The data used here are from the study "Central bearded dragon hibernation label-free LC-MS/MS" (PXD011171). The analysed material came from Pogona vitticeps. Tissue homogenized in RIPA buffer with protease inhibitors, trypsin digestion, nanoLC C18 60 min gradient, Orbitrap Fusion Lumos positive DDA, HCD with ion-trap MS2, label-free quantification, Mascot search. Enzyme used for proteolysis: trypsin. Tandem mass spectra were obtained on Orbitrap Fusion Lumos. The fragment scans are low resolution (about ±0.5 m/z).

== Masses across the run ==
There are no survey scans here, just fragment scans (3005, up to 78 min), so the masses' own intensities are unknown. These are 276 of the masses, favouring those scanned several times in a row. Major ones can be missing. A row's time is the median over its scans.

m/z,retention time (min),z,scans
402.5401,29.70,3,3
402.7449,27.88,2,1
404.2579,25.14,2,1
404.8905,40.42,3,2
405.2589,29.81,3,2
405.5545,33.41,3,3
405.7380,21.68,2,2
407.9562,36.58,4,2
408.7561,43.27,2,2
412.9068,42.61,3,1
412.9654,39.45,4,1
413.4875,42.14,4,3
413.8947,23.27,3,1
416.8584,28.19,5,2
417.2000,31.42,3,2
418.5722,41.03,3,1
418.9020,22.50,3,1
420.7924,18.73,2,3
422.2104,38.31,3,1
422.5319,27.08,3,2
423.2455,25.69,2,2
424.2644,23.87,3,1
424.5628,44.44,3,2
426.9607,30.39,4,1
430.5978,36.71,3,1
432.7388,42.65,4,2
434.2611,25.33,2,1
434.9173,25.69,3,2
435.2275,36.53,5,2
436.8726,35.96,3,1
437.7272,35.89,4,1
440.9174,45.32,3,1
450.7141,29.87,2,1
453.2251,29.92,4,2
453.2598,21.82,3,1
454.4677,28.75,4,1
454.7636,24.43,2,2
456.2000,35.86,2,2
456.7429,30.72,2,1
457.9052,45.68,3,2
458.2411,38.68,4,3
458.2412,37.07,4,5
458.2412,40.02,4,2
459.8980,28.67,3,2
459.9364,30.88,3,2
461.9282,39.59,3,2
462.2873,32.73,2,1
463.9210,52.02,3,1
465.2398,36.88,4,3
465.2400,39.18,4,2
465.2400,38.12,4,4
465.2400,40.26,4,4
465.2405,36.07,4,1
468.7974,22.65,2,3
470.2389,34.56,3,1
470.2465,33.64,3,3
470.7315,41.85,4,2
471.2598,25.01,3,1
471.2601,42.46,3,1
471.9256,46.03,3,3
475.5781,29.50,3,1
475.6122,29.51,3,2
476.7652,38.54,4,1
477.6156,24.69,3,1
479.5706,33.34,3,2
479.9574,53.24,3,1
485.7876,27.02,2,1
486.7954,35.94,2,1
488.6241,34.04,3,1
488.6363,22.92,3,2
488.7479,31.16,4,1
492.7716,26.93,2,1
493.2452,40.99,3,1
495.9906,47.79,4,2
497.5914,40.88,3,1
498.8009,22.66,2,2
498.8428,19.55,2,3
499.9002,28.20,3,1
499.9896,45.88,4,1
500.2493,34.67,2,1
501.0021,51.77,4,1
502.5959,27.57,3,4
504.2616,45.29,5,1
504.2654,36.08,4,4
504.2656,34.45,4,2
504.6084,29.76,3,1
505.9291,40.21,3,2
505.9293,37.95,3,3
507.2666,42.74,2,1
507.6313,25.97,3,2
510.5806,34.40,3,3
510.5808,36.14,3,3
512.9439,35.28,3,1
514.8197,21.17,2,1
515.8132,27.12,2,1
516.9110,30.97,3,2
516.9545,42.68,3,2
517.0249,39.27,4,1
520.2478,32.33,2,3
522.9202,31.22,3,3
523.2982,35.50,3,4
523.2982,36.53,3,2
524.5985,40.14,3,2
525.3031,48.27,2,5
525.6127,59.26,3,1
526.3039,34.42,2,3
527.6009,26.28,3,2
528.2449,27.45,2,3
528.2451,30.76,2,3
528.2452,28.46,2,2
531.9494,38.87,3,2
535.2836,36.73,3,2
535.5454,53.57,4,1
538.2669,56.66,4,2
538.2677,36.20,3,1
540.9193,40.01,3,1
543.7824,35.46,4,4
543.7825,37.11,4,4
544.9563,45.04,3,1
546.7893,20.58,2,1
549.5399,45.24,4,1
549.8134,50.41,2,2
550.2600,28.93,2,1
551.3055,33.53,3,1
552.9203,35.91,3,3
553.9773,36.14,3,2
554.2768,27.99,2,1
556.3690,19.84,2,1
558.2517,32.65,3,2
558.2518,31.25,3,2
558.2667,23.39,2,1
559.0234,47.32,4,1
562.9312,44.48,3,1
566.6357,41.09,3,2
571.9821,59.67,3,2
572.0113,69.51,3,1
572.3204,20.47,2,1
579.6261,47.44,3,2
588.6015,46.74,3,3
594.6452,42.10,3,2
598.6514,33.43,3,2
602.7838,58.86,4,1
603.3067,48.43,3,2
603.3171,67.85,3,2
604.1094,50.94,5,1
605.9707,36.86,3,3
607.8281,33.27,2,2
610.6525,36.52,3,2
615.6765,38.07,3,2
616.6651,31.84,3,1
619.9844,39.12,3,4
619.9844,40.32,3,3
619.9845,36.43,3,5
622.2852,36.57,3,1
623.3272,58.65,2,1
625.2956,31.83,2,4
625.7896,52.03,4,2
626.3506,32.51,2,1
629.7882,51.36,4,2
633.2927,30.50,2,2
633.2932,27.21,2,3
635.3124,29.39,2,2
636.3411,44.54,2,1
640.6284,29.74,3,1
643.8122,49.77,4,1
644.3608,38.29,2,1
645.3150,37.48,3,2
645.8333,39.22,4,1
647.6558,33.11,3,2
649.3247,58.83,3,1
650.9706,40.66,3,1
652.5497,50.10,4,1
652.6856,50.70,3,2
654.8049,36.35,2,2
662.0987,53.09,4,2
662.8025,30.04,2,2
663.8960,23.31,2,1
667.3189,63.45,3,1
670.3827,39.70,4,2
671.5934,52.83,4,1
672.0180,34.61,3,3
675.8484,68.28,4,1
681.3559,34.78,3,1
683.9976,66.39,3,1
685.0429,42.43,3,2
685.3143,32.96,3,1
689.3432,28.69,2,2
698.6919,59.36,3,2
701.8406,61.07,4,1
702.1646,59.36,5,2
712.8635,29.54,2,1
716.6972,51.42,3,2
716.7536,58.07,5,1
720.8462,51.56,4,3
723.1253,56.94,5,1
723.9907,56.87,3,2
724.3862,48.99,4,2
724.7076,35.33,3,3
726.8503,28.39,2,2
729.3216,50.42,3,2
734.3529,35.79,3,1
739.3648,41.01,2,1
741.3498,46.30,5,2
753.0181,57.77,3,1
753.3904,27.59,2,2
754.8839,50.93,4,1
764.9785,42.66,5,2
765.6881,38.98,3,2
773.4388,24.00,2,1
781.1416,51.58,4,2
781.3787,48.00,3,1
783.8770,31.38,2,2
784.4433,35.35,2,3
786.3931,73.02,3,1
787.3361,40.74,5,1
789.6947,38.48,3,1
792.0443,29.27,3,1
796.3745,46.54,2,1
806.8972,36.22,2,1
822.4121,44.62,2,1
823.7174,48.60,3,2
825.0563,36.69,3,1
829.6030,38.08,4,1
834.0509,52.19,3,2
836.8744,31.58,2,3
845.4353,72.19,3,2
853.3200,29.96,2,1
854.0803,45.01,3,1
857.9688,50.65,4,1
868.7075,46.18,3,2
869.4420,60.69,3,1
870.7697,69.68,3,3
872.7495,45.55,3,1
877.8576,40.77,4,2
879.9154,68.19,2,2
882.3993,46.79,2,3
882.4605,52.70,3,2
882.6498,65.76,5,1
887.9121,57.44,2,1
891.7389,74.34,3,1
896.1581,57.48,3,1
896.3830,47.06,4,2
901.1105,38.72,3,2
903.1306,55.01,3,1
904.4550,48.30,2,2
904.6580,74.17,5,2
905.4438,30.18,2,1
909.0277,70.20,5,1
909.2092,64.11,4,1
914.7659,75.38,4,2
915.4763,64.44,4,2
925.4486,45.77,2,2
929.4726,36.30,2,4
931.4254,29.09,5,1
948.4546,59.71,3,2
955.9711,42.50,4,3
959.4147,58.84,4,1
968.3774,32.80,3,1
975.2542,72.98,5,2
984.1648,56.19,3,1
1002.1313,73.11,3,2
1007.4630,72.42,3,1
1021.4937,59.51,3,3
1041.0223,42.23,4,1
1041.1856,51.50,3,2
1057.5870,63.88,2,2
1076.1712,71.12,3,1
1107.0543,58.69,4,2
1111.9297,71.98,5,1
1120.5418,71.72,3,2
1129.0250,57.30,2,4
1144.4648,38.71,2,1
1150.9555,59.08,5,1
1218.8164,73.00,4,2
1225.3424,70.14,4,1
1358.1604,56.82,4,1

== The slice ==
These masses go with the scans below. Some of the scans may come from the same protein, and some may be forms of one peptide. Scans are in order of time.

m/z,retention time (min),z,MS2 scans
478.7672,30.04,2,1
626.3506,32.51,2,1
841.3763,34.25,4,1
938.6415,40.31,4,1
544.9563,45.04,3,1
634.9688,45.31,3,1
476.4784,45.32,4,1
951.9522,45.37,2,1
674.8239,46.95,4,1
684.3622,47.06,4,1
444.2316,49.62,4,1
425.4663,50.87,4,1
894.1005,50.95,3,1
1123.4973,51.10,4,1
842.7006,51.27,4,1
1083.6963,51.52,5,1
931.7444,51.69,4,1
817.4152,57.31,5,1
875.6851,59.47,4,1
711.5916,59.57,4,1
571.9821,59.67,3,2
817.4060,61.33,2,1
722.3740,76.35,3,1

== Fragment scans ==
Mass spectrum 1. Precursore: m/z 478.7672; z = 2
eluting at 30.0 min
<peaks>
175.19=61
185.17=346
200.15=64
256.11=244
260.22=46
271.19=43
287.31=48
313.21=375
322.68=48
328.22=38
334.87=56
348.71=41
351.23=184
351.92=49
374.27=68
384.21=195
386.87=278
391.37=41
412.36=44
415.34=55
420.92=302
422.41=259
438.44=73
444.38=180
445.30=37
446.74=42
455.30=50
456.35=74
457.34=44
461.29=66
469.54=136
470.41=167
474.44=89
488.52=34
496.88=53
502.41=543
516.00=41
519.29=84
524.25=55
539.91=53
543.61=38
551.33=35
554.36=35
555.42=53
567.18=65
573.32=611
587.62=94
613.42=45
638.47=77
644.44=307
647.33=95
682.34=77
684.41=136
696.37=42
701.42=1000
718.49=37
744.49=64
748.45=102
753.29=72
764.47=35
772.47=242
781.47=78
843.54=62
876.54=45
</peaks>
Peak assignments:
mz,ion
374.27,y3
445.30,y4
502.41,y5
573.32,y6
644.44,y7
322.68,y7(2+)
701.42,y8
351.23,y8(2+)
772.47,y9
386.87,y9(2+)
843.54,y10
422.41,y10(2+)
185.17,b2
256.11,b3
313.21,b4
384.21,b5
455.30,b6
684.41,y8-NH3
469.54,prec-H2O(2+)
Candidate peptides:
- [Acetyl]-AAAGAAGAARK (prob. 99%)
Source protein: NADH dehydrogenase [ubiquinone] 1 alpha subcomplex subunit 13 (NDUFA13, A0A6J0VGU9)

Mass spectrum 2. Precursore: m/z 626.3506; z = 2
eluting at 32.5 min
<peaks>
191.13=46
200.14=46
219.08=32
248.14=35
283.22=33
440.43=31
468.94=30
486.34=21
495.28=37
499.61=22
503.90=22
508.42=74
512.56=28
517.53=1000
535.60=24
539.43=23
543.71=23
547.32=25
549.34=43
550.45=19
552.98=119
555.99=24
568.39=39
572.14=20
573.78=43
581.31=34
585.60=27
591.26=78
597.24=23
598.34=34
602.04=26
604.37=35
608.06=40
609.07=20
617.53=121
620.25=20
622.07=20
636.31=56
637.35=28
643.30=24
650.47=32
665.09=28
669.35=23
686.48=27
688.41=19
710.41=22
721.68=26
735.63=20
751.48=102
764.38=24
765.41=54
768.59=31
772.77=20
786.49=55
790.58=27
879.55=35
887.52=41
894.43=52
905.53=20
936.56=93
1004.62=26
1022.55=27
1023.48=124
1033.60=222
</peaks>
Peak assignments:
mz,ion
248.14,y2
549.34,y5
650.47,y6
751.48,y7
879.55,y8
936.56,y9
1033.60,y10
517.53,y10(2+)
552.98,y11(2+)
219.08,b2
905.53,b9
1004.62,b10
786.49,b8-H2O
887.52,b9-H2O
191.13,a2
617.53,prec-H2O(2+)
550.45,y5+i
Candidate peptides:
- FAPGKTTTTVTK (prob. 99%)
Source protein: LIM domain-binding protein 3 isoform X1 (LDB3, A0A6J0ULN4)

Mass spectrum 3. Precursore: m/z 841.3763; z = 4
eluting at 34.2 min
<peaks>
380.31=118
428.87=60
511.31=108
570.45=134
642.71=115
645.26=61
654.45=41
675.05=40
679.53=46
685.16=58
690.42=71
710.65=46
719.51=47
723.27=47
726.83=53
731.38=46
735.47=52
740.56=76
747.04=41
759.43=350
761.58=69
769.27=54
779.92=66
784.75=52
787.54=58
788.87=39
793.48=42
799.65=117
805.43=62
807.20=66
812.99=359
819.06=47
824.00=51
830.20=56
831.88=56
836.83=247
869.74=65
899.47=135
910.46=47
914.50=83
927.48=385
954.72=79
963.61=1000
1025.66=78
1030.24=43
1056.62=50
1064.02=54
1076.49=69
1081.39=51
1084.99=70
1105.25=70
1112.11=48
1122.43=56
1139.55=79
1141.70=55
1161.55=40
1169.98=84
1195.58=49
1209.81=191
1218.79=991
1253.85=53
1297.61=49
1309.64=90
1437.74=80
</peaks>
Peak assignments:
mz,ion
1139.55,y9
570.45,y9(2+)
799.65,y14(2+)
963.61,y17(2+)
642.71,y17(3+)
1141.70,y21(2+)
1169.98,y22(2+)
1218.79,y23(2+)
812.99,y23(3+)
759.43,b6
380.31,b6(2+)
428.87,b7(2+)
927.48,b8
1195.58,b11
1309.64,b13
1437.74,b14
719.51,b14(2+)
1209.81,y23-H2O(2+)
910.46,b8-NH3
731.38,a6
899.47,a8
Candidate peptides:
- TRLC[Carbamidomethyl]NNPAPGNGGKPC[Carbamidomethyl]AGANSEPGYC[Carbamidomethyl]SDRER (prob. 90%)
Source protein: Complement component C9 (C9, A0ABM5FU52)

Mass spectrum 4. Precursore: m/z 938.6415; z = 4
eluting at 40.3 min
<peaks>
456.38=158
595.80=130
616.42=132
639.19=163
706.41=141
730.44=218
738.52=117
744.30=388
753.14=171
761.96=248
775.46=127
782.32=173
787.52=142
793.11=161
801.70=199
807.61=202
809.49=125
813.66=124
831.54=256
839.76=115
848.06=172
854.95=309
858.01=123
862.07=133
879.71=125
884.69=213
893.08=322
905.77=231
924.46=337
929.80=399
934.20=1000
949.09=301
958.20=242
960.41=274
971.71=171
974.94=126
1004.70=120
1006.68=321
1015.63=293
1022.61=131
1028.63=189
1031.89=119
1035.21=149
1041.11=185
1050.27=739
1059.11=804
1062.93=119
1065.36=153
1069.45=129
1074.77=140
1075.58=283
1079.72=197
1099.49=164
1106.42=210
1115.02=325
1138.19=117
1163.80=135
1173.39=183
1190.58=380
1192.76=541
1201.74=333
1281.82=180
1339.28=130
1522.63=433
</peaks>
Peak assignments:
mz,ion
858.01,y13(2+)
958.20,y15(2+)
639.19,y15(3+)
1015.63,y16(2+)
1059.11,y17(2+)
744.30,y18(3+)
1173.39,y19(2+)
1201.74,y20(2+)
801.70,y20(3+)
1281.82,y21(2+)
854.95,y21(3+)
1339.28,y22(2+)
893.08,y22(3+)
456.38,b4
616.42,b5
730.44,b6
831.54,b7
960.41,b8
1075.58,b9
1190.58,b10
595.80,b10(2+)
1522.63,b13
761.96,b13(2+)
862.07,b15(2+)
949.09,y15-H2O(2+)
1192.76,y20-H2O(2+)
934.20,prec-H2O(4+)
Candidate peptides:
- SRLVC[Carbamidomethyl]NTEDDC[Carbamidomethyl]GDLSDEAEC[Carbamidomethyl]ENERPPPC[Carbamidomethyl]RDR (prob. 99%)
Source protein: Complement component C9 (C9, A0ABM5FU52)

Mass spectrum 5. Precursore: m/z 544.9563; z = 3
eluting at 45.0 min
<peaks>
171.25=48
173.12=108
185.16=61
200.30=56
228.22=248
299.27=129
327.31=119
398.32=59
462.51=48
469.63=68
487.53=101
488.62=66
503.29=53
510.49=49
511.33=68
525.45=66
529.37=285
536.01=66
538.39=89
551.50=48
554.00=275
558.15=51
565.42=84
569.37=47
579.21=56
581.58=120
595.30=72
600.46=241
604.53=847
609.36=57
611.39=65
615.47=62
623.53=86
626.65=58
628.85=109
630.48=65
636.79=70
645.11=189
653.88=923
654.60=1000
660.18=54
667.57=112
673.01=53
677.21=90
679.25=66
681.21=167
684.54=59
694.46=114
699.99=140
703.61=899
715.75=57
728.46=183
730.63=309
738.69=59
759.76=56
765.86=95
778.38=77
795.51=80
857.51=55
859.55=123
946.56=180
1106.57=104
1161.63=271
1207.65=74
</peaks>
Peak assignments:
mz,ion
529.37,y5
600.46,y6
728.46,y7
859.55,y8
946.56,y9
1106.57,y10
554.00,y10(2+)
1207.65,y11
604.53,y11(2+)
653.88,y12(2+)
703.61,y13(2+)
228.22,b3
327.31,b4
636.79,b13(2+)
511.33,y5-H2O
645.11,y12-H2O(2+)
694.46,y13-H2O(2+)
299.27,a4
398.32,a5
Candidate peptides:
- GGLVVTC[Carbamidomethyl]SMKAPASVR (prob. 99%)
Source protein: Cytochrome b-c1 complex subunit Rieske, mitochondrial (UQCRFS1, A0A6J0V2W8)

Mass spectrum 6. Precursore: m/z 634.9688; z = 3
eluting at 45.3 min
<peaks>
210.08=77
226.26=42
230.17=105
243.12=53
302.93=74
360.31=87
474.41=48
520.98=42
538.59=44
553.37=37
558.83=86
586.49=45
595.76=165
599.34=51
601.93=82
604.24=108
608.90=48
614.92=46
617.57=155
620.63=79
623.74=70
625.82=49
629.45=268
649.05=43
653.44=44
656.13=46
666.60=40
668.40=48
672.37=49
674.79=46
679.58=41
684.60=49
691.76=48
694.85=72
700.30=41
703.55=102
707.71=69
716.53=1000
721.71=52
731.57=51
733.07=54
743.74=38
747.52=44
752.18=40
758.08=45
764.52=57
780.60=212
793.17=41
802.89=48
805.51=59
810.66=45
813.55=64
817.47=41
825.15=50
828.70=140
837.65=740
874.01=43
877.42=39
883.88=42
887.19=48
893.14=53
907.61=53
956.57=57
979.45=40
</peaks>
Peak assignments:
mz,ion
604.24,y4
360.31,y5(2+)
474.41,y7(2+)
716.53,y11(2+)
780.60,y12(2+)
837.65,y13(2+)
558.83,y13(3+)
230.17,b2
956.57,b8
828.70,y13-H2O(2+)
629.45,prec-H2O(3+)
Candidate peptides:
- TQNKPEEELDDWSRR (prob. 99%)
Source protein: LIM domain-binding protein 3 isoform X1 (LDB3, A0A6J0ULN4)

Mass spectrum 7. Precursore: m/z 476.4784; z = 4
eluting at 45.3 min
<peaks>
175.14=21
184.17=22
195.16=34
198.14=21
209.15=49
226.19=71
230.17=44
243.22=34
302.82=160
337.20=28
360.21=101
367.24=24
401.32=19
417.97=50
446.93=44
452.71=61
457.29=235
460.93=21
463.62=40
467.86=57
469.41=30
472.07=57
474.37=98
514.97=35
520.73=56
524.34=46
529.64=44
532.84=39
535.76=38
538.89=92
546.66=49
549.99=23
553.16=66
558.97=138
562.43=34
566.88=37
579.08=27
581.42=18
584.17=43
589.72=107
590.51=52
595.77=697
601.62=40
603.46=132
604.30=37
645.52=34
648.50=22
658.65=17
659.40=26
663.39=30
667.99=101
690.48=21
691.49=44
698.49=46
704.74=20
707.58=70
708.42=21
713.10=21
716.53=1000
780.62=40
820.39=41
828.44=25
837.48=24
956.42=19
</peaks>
The same neutral mass as scan 6, in a different charge state and at about the same time. The peaks in common include scan 6's b8, y5(2+), y7(2+), y11(2+) and y13(2+).
Peak assignments:
mz,ion
302.82,y4(2+)
360.21,y5(2+)
474.37,y7(2+)
538.89,y8(2+)
603.46,y9(2+)
667.99,y10(2+)
716.53,y11(2+)
837.48,y13(2+)
956.42,b8
Candidate peptides:
- TQNKPEEELDDWSRR (prob. 99%)
Source protein: LIM domain-binding protein 3 isoform X1 (LDB3, A0A6J0ULN4)

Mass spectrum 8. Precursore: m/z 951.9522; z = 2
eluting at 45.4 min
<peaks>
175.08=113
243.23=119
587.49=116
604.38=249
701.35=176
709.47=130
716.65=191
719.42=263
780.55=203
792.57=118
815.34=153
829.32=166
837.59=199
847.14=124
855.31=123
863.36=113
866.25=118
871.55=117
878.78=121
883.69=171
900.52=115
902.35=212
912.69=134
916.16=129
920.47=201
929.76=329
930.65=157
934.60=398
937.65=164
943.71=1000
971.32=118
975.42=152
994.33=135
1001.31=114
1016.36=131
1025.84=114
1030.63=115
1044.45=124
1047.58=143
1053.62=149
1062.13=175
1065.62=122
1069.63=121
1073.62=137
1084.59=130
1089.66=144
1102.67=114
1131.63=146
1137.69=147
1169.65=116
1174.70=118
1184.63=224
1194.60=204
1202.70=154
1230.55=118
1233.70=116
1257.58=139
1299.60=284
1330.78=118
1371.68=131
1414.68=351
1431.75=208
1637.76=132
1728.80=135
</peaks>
Same neutral mass as scan 6, at another charge and at about the same time. Shared peaks include that scan's y4, y11(2+), y12(2+) and y13(2+).
Peak assignments:
mz,ion
175.08,y1
604.38,y4
719.42,y5
1431.75,y11
716.65,y11(2+)
780.55,y12(2+)
837.59,y13(2+)
1069.63,b9
1184.63,b10
1299.60,b11
1728.80,b14
701.35,y5-H2O
1414.68,y11-NH3
Candidate peptides:
- TQNKPEEELDDWSRR (prob. 98%)
Source protein: LIM domain-binding protein 3 isoform X1 (LDB3, A0A6J0ULN4)

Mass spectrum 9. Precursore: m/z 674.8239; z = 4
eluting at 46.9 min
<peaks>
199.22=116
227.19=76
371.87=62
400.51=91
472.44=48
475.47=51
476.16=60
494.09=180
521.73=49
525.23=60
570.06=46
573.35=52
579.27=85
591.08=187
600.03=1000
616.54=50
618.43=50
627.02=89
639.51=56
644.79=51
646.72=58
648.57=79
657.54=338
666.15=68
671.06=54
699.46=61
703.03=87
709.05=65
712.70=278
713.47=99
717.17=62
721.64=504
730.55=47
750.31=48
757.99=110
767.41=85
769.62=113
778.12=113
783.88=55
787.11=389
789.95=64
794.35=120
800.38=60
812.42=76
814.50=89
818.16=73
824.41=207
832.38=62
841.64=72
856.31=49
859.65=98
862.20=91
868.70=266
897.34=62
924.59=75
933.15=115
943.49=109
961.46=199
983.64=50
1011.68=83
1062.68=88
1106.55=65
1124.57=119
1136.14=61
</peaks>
Peak assignments:
mz,ion
371.87,y6(2+)
494.09,y8(2+)
600.03,y10(2+)
657.54,y11(2+)
721.64,y12(2+)
787.11,y13(2+)
868.70,y14(2+)
933.15,y15(2+)
983.64,y16(2+)
1062.68,y18(2+)
1136.14,y19(2+)
757.99,y19(3+)
824.41,y21(3+)
227.19,b2
573.35,b5
832.38,b8
961.46,b9
1124.57,b10
778.12,y13-H2O(2+)
859.65,y14-H2O(2+)
814.50,b8-H2O
943.49,b9-H2O
1106.55,b10-H2O
199.22,a2
Candidate peptides:
- ILAQM[Oxidation]TGTEYMQDPDEDALRRAR (prob. 99%)
Source protein: a variant or close relative of LIM domain-binding protein 3 isoform X1 (LDB3, A0A6J0ULN4)

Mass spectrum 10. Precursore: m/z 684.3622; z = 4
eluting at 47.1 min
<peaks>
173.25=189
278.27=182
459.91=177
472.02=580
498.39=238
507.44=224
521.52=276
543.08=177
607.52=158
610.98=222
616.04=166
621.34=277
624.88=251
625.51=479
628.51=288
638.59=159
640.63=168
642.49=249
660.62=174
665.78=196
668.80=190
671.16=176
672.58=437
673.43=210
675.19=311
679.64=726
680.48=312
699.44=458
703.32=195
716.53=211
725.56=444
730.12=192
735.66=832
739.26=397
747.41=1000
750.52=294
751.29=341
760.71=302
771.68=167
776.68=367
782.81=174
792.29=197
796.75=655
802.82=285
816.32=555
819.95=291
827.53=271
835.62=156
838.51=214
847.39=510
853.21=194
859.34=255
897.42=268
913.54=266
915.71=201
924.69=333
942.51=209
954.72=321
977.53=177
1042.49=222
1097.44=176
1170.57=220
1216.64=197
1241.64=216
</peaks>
Peak assignments:
mz,ion
278.27,y2
776.68,y6
913.54,y7
1042.49,y8
1170.57,y9
642.49,y10(2+)
747.41,y12(2+)
897.42,y15(2+)
954.72,y16(2+)
679.64,y17(3+)
703.32,y18(3+)
628.51,b5
827.53,b7
942.51,b8
472.02,b8(2+)
521.52,b9(2+)
1241.64,b11
621.34,b11(2+)
924.69,b8-H2O
847.39,b15(2+) or y14(2+)
Candidate peptides:
- LQRTEAKDVAEPLLQEHQQIEMK (prob. 99%)
Source protein: Anion exchange protein (SLC4A1, A0ABM5GRM5)

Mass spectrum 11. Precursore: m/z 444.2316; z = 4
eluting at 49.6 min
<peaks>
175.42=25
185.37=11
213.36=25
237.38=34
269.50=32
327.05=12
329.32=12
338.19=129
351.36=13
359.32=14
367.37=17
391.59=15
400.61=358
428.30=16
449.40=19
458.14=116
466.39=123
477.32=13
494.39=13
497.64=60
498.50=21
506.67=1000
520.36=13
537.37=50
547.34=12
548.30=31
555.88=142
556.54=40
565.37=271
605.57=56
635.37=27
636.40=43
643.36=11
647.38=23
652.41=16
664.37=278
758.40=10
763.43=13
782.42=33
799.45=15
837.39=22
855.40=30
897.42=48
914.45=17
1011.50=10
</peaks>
Peak assignments:
mz,ion
175.42,y1
400.61,y6(2+)
458.14,y7(2+)
506.67,y8(2+)
338.19,y8(3+)
555.88,y9(2+)
237.38,b2
466.39,b4
664.37,b6
635.37,y5-NH3
647.38,b6-NH3
537.37,a5
636.40,a6
565.37,y4 or b5
Candidate peptides:
- VHNDVVVPDFSAYRR (prob. 99%)
Source protein: Cytochrome b-c1 complex subunit Rieske, mitochondrial (UQCRFS1, A0A6J0V2W8)

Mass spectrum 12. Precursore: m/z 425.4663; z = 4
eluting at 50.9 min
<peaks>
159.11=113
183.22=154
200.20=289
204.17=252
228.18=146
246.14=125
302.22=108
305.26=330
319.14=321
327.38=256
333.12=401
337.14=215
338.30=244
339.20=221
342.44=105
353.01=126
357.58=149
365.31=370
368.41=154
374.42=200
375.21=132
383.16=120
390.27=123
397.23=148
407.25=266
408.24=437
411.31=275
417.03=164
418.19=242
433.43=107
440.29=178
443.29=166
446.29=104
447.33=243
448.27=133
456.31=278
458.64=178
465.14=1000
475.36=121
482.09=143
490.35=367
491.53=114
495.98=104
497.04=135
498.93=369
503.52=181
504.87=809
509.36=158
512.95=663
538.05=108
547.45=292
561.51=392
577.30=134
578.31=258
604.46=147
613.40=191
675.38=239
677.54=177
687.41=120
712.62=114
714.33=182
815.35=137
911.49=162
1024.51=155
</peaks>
Peak assignments:
mz,ion
204.17,y2
305.26,y3
465.14,y4
578.31,y5
675.38,y6
338.30,y6(2+)
911.49,b7
456.31,b7(2+)
1024.51,b8
512.95,b8(2+)
561.51,b9(2+)
246.14,a2
411.31,b3 or y10(3+)
447.33,b7-H2O(2+) or y4-H2O
159.11,immonium W
Candidate peptides:
- C[Carbamidomethyl]LHGKWELPLC[Carbamidomethyl]TGK (prob. 99%)
Source protein: Complement factor H isoform X1 (CFH, A0ABM5G969)

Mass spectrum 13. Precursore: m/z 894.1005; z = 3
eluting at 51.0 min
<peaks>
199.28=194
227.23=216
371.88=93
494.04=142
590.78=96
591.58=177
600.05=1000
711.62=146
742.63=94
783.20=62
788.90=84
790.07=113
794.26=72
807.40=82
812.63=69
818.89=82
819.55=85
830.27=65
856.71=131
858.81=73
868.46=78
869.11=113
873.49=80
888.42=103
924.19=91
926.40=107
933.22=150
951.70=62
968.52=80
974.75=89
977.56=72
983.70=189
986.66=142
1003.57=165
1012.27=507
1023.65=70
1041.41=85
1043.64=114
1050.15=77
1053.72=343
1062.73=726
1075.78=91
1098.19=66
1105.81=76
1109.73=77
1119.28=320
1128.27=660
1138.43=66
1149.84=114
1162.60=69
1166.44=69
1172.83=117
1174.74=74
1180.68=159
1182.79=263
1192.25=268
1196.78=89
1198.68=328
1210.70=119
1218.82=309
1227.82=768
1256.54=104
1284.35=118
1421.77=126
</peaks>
Against scan 9, the neutral mass is about 15.99 Da lighter. Shared peaks include that scan's b2, y6(2+), y8(2+), y10(2+), y14(2+), y15(2+), y16(2+) and y18(2+). Moved by the same mass, divided by the ion's charge: that scan's y19(2+) to 1128.27, y21(3+) to 818.89.
Peak assignments:
mz,ion
742.63,y6
371.88,y6(2+)
986.66,y8
494.04,y8(2+)
1198.68,y10
600.05,y10(2+)
868.46,y14(2+)
933.22,y15(2+)
983.70,y16(2+)
1012.27,y17(2+)
1062.73,y18(2+)
1128.27,y19(2+)
1192.25,y20(2+)
1227.82,y21(2+)
818.89,y21(3+)
1284.35,y22(2+)
856.71,y22(3+)
227.23,b2
812.63,b21(3+)
968.52,y8-H2O
1180.68,y10-H2O
924.19,y15-H2O(2+)
1119.28,y19-H2O(2+)
199.28,a2
888.42,prec-H2O(3+)
Candidate peptides:
- ILAQMTGTEYMQDPDEDALRRAR (prob. 99%)
Source protein: a variant or close relative of LIM domain-binding protein 3 isoform X1 (LDB3, A0A6J0ULN4)

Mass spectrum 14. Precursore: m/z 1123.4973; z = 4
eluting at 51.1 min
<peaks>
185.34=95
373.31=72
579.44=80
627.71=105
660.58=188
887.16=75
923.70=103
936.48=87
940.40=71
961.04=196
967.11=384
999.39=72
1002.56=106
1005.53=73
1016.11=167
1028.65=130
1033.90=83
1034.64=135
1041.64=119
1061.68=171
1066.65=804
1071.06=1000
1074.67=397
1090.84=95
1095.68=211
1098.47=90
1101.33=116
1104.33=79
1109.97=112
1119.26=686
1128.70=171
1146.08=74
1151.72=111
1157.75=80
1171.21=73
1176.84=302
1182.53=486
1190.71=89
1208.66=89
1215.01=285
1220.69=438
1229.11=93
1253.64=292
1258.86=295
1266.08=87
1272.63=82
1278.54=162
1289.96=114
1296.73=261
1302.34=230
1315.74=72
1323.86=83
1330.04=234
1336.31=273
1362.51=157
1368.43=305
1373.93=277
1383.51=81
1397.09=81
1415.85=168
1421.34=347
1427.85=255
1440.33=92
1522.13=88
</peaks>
Peak assignments:
mz,ion
660.58,y6
1157.75,y10
579.44,y10(2+)
1272.63,y11
940.40,y16(2+)
923.70,y23(3+)
1109.97,y28(3+)
1182.53,y30(3+)
1220.69,y31(3+)
1373.93,y35(3+)
373.31,b3
1119.26,prec-H2O(4+)
Candidate peptides:
- LVC[Carbamidomethyl]NTEDDC[Carbamidomethyl]GDLSDEAEC[Carbamidomethyl]ENERPPPC[Carbamidomethyl]RDRIIDVSELGR (prob. 70%)
- another sequence or form (prob. 30%)
Source protein: Complement component C9 (C9, A0ABM5FU52), if the peptide is right

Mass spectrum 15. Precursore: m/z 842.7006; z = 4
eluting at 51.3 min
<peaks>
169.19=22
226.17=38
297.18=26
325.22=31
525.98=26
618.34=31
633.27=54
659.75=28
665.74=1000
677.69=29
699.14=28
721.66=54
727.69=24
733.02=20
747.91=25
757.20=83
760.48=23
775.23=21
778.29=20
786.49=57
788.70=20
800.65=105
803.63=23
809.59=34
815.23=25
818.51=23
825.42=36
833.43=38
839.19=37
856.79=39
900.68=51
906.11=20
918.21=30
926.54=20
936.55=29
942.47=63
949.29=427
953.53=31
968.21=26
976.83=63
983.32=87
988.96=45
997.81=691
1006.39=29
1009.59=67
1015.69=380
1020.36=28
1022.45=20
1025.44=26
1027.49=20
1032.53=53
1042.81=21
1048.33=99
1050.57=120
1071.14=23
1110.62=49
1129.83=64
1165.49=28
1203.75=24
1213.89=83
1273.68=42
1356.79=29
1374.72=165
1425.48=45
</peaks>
Peak assignments:
mz,ion
757.20,y15(2+)
800.65,y16(2+)
949.29,y19(2+)
997.81,y20(2+)
665.74,y20(3+)
1129.83,y22(2+)
1213.89,y24(2+)
1425.48,y29(2+)
983.32,y30(3+)
1015.69,y31(3+)
226.17,b3
325.22,b4
942.47,b11
1110.62,b13
1273.68,b14
1374.72,b15
953.53,y9-H2O
1050.57,y10-H2O
1356.79,b15-H2O
297.18,a4
1048.33,y21(2+) or y32(3+)
Candidate peptides:
- GAPVPPPPASAPAYTPPSISASSQAPAVARGTIQR (prob. 99%)
Source protein: LIM domain-binding protein 3 isoform X1 (LDB3, A0A6J0ULN4)

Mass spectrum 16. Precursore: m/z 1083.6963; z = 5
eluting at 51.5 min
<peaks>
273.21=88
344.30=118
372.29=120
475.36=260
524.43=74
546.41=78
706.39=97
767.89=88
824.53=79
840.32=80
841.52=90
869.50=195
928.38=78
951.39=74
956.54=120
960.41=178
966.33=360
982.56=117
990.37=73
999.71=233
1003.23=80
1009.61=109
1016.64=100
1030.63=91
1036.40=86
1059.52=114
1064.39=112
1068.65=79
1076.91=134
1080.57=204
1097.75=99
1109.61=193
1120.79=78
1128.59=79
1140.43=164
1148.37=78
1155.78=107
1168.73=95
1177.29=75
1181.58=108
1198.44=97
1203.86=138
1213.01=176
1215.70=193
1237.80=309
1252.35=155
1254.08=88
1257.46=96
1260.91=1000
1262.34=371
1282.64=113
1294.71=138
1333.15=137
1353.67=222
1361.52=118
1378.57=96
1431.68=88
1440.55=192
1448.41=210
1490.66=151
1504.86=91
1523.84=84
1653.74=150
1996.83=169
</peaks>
Peak assignments: -
Candidate peptides: no peptide assigned

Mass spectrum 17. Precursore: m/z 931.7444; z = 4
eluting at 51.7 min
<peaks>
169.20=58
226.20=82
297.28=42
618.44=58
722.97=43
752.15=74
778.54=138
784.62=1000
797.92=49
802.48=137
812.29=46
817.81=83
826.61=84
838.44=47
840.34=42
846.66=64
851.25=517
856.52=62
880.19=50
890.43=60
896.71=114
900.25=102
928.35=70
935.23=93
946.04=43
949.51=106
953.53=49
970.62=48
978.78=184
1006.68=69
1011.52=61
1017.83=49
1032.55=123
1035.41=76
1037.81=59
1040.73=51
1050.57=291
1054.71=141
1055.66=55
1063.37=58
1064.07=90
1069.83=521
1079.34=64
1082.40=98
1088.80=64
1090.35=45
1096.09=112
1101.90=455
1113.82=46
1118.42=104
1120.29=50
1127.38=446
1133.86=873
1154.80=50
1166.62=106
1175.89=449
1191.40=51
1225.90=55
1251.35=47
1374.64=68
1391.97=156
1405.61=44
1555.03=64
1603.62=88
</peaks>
Relative to scan 15, this peptide measures about 356.18 Da heavier. The peaks in common include scan 15's b3 and b15. Moved by the same mass, divided by the ion's charge: scan 15's y15(2+) to 935.23 (y18(2+) here), y16(2+) to 978.78 (y19(2+) here), y19(2+) to 1127.38 (y22(2+) here), y20(2+) to 1175.89 (y23(2+) here), y24(2+) to 1391.97 (y27(2+) here).
Peak assignments:
mz,ion
935.23,y18(2+)
978.78,y19(2+)
1035.41,y20(2+)
1127.38,y22(2+)
1175.89,y23(2+)
817.81,y24(3+)
1391.97,y27(2+)
1555.03,y31(2+)
1603.62,y32(2+)
1101.90,y33(3+)
1133.86,y34(3+)
226.20,b3
784.62,b9
1374.64,b15
1166.62,y23-H2O(2+)
297.28,a4
1011.52,a12
1118.42,y22-H2O(2+) or y22-NH3(2+)
Candidate peptides:
- GAPVPPPPASAPAYTPPSISASSQAPAVARGTIQRAER (prob. 90%)
Source protein: LIM domain-binding protein 3 isoform X1 (LDB3, A0A6J0ULN4)

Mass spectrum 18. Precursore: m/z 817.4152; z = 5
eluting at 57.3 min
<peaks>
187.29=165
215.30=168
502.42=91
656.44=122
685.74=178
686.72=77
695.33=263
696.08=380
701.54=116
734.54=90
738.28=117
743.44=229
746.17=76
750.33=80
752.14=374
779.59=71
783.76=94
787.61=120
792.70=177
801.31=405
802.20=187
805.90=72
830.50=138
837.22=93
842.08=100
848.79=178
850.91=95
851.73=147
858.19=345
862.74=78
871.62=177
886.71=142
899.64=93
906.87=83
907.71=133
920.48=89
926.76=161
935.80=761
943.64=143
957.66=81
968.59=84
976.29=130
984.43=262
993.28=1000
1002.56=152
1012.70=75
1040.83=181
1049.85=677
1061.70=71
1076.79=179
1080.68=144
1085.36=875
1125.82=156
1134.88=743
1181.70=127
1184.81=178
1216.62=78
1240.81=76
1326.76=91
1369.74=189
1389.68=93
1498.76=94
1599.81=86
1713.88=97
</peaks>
Peak assignments:
mz,ion
502.42,y4
701.54,y6
830.50,y7
943.64,y8
1080.68,y9
1181.70,y10
1369.74,y12
1498.76,y13
750.33,y13(2+)
1599.81,y14
1713.88,y15
935.80,y17(2+)
1049.85,y19(2+)
1134.88,y21(2+)
1240.81,y23(2+)
1326.76,y25(2+)
215.30,b2
957.66,b10
1216.62,b12
1125.82,y21-H2O(2+)
187.29,a2
993.28,y18(2+) or b20(2+)
1085.36,y20(2+) or b32(3+)
Candidate peptides:
- ITPGSKSAQSQMSQGDLVVAIDGVNTEGMTHLEAQNKIK (prob. 99%)
Source protein: LIM domain-binding protein 3 isoform X1 (LDB3, A0A6J0ULN4)

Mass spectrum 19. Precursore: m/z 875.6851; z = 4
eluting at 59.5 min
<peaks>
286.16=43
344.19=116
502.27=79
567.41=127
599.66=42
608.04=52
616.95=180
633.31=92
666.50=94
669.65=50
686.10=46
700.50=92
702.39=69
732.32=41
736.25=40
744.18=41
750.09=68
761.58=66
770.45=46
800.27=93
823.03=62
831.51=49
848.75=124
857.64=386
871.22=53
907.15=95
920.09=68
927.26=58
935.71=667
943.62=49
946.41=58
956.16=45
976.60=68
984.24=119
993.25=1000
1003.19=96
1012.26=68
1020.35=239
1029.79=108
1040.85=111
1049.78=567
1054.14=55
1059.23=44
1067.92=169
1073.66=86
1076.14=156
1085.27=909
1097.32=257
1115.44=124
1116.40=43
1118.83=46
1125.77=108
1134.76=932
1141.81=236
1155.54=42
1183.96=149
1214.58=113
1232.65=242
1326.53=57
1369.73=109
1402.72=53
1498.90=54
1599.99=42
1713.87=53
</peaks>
Compared with scan 18, this peptide measures about 583.33 Da lighter. Recurring here: scan 18's y12, y13, y13(2+), y14, y15, y17(2+), y19(2+) and y21(2+). Moved by the same mass: that scan's b12 to 633.31 (b6 here).
Peak assignments:
mz,ion
943.62,y8
1369.73,y12
1498.90,y13
750.09,y13(2+)
1599.99,y14
1713.87,y15
857.64,y15(2+)
907.15,y16(2+)
935.71,y17(2+)
993.25,y18(2+)
1049.78,y19(2+)
700.50,y19(3+)
1085.27,y20(2+)
1134.76,y21(2+)
1183.96,y22(2+)
633.31,b6
1020.35,b10
567.41,b11(2+)
1232.65,b12
616.95,b12(2+)
666.50,b13(2+)
1402.72,b14
984.24,y18-H2O(2+)
1040.85,y19-H2O(2+)
1076.14,y20-H2O(2+)
1125.77,y21-H2O(2+)
702.39,b7-H2O
831.51,b8-NH3
1115.44,b11-H2O
1214.58,b12-H2O
Candidate peptides:
- SAQSQMSQGDLVVAIDGVNTEGMTHLEAQNKIK (prob. 99%)
Source protein: LIM domain-binding protein 3 isoform X1 (LDB3, A0A6J0ULN4)

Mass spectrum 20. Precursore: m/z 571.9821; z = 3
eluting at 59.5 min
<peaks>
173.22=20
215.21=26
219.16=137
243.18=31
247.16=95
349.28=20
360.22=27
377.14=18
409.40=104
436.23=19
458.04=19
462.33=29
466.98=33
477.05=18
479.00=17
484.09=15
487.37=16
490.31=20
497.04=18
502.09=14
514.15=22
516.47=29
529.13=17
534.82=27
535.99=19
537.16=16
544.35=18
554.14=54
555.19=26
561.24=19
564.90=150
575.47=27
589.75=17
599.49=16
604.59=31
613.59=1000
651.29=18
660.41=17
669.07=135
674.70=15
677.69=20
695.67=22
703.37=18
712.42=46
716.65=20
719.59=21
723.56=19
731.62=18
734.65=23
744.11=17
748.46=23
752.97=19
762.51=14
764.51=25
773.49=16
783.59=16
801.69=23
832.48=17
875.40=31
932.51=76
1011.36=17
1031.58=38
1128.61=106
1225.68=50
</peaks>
Peak assignments:
mz,ion
462.33,y4
575.47,y5
712.42,y6
875.40,y7
932.51,y8
466.98,y8(2+)
1031.58,y9
516.47,y9(2+)
1128.61,y10
564.90,y10(2+)
1225.68,y11
613.59,y11(2+)
409.40,y11(3+)
734.65,y13(2+)
247.16,b2
360.22,b3
669.07,y12-H2O(2+)
764.51,b7-H2O
219.16,a2
Candidate peptides:
- FVLEPPVGYHLISSR (prob. 99%)
Source protein: Myozenin-3 (MYOZ3, A0A6J0UYA4)

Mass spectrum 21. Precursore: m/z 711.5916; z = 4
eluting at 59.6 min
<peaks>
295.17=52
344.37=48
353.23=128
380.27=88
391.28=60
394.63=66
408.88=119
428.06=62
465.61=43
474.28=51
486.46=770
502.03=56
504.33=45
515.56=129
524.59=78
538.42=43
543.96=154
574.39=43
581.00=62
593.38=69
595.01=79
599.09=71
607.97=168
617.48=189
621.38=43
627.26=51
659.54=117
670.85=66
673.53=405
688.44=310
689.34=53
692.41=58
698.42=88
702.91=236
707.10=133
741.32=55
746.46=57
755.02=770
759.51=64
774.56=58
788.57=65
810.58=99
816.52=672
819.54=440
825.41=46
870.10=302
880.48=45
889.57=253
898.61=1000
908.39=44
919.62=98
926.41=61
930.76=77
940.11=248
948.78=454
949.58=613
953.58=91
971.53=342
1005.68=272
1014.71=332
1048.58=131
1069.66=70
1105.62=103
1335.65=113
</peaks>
Peak assignments:
mz,ion
515.56,y4
759.51,y6
380.27,y6(2+)
971.53,y8
486.46,y8(2+)
543.96,y9(2+)
607.97,y10(2+)
673.53,y11(2+)
755.02,y12(2+)
819.54,y13(2+)
870.10,y14(2+)
898.61,y15(2+)
948.78,y16(2+)
1014.71,y17(2+)
391.28,b3
504.33,b4
617.48,b5
688.44,b6
816.52,b7
408.88,b7(2+)
474.28,b8(2+)
1048.58,b9
1105.62,b10
953.58,y8-H2O
810.58,y13-H2O(2+)
889.57,y15-H2O(2+)
940.11,y16-H2O(2+)
1005.68,y17-H2O(2+)
659.54,b12-H2O(2+)
919.62,y23(3+) or a8
707.10,prec-H2O(4+)
689.34,b6+i
Candidate peptides:
- SFRILAQMTGTEYMQDPDEDALRR (prob. 99%)
Source protein: LIM domain-binding protein 3 isoform X1 (LDB3, A0A6J0ULN4)

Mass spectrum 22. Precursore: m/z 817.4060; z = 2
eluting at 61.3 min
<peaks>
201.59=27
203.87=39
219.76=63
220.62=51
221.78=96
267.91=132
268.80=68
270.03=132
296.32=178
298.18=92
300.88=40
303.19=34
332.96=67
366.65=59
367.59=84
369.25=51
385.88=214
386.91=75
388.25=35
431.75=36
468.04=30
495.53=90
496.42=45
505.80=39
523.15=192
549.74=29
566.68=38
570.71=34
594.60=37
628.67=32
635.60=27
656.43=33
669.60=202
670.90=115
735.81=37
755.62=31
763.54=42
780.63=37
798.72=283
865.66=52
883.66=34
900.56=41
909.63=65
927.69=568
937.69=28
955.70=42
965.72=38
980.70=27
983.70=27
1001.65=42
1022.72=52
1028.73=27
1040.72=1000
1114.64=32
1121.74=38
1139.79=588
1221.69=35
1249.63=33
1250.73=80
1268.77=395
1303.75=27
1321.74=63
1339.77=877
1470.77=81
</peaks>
Peak assignments:
mz,ion
669.60,y5
798.72,y6
927.69,y7
1040.72,y8
1139.79,y9
570.71,y9(2+)
1268.77,y10
1339.77,y11
1470.77,y12
495.53,b4
594.60,b5
965.72,b8
1249.63,b10
367.59,y3-H2O
780.63,y6-H2O
909.63,y7-H2O
1022.72,y8-H2O
1121.74,y9-H2O
1250.73,y10-H2O
1321.74,y11-H2O
1221.69,a10
Candidate peptides:
- YMAEVLEEFHPIR (prob. 99%)
Source protein: NADH dehydrogenase [ubiquinone] 1 subunit C2 (NDUFC2, A0A6J0V4Y8)

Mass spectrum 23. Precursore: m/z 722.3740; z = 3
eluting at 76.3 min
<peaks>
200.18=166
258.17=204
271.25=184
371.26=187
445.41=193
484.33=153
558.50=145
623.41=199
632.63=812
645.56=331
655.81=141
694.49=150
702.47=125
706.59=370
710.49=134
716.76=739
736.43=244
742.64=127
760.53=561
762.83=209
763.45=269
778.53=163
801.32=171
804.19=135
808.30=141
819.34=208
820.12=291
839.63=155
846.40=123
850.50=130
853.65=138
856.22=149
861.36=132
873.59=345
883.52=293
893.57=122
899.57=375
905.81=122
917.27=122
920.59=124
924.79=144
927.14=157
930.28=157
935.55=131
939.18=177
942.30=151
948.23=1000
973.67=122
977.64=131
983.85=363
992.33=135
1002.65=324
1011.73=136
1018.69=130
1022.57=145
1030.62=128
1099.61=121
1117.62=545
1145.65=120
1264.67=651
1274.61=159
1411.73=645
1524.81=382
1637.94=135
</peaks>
Peak assignments:
mz,ion
445.41,y4
558.50,y5
645.56,y6
760.53,y7
873.59,y8
1002.65,y9
1117.62,y10
1264.67,y11
1411.73,y12
706.59,y12(2+)
1524.81,y13
762.83,y13(2+)
1637.94,y14
819.34,y14(2+)
899.57,y15(2+)
948.23,y16(2+)
983.85,y17(2+)
200.18,b2
271.25,b3
861.36,b15(2+)
1099.61,y10-H2O
939.18,y16-H2O(2+)
623.41,b6-H2O
736.43,b7-H2O
883.52,b8-H2O
1030.62,b9-H2O
1145.65,b10-H2O
694.49,b12-H2O(2+)
632.63,y16(3+) or y11(2+)
716.76,prec-H2O(3+)
Candidate peptides:
- QAAPC[Carbamidomethyl]ILFFDELDSIAKAR (prob. 99%)
Source protein: vesicle-fusing ATPase (LOC110082643, A0ABM5FM00)

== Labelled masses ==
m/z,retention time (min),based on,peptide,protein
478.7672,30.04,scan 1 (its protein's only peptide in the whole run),[Acetyl]-AAAGAAGAARK,NDUFA13 (rests on one peptide)
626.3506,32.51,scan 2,FAPGKTTTTVTK,LDB3
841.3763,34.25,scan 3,TRLC[Carbamidomethyl]NNPAPGNGGKPC[Carbamidomethyl]AGANSEPGYC[Carbamidomethyl]SDRER,Complement component C9 (A0ABM5FU52)
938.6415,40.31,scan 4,SRLVC[Carbamidomethyl]NTEDDC[Carbamidomethyl]GDLSDEAEC[Carbamidomethyl]ENERPPPC[Carbamidomethyl]RDR,Complement component C9 (A0ABM5FU52)
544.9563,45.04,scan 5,GGLVVTC[Carbamidomethyl]SMKAPASVR,UQCRFS1
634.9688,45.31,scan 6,TQNKPEEELDDWSRR,LDB3
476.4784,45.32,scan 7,TQNKPEEELDDWSRR,LDB3
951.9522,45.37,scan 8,TQNKPEEELDDWSRR,LDB3
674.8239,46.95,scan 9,ILAQM[Oxidation]TGTEYMQDPDEDALRRAR,a variant or close relative of LDB3
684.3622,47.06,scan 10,LQRTEAKDVAEPLLQEHQQIEMK,SLC4A1
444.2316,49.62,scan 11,VHNDVVVPDFSAYRR,UQCRFS1
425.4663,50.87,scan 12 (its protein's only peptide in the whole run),C[Carbamidomethyl]LHGKWELPLC[Carbamidomethyl]TGK,CFH (rests on one peptide)
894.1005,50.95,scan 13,ILAQMTGTEYMQDPDEDALRRAR,a variant or close relative of LDB3
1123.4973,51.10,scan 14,LVC[Carbamidomethyl]NTEDDC[Carbamidomethyl]GDLSDEAEC[Carbamidomethyl]ENERPPPC[Carbamidomethyl]RDRIIDVSELGR (uncertain),"Complement component C9 (A0ABM5FU52), if the peptide is right"
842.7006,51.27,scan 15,GAPVPPPPASAPAYTPPSISASSQAPAVARGTIQR,LDB3
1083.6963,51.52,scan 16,no label,-
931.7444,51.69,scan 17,GAPVPPPPASAPAYTPPSISASSQAPAVARGTIQRAER,LDB3
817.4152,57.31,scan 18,ITPGSKSAQSQMSQGDLVVAIDGVNTEGMTHLEAQNKIK,LDB3
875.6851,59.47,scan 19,SAQSQMSQGDLVVAIDGVNTEGMTHLEAQNKIK,LDB3
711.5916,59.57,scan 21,SFRILAQMTGTEYMQDPDEDALRR,LDB3
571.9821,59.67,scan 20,FVLEPPVGYHLISSR,MYOZ3
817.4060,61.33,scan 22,YMAEVLEEFHPIR,NDUFC2
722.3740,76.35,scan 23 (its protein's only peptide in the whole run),QAAPC[Carbamidomethyl]ILFFDELDSIAKAR,vesicle-fusing ATPase (A0ABM5FM00) (rests on one peptide)

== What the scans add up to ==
- Scans 2, 6, 7, 8, 9, 13, 15, 17, 18, 19 and 21: 8 peptides of LIM domain-binding protein 3 isoform X1 (LDB3, A0A6J0ULN4) or of its close relatives.
- Scans 3 and 4: 2 peptides of Complement component C9 (C9, A0ABM5FU52). These scans cover residues 132-162 and 590-620 of its 620 residues. Scan 14 may belong here too.
- Scans 5 and 11: 2 peptides of Cytochrome b-c1 complex subunit Rieske, mitochondrial (UQCRFS1, A0A6J0V2W8). These scans cover residues 54-69 and 71-85 of its 266 residues.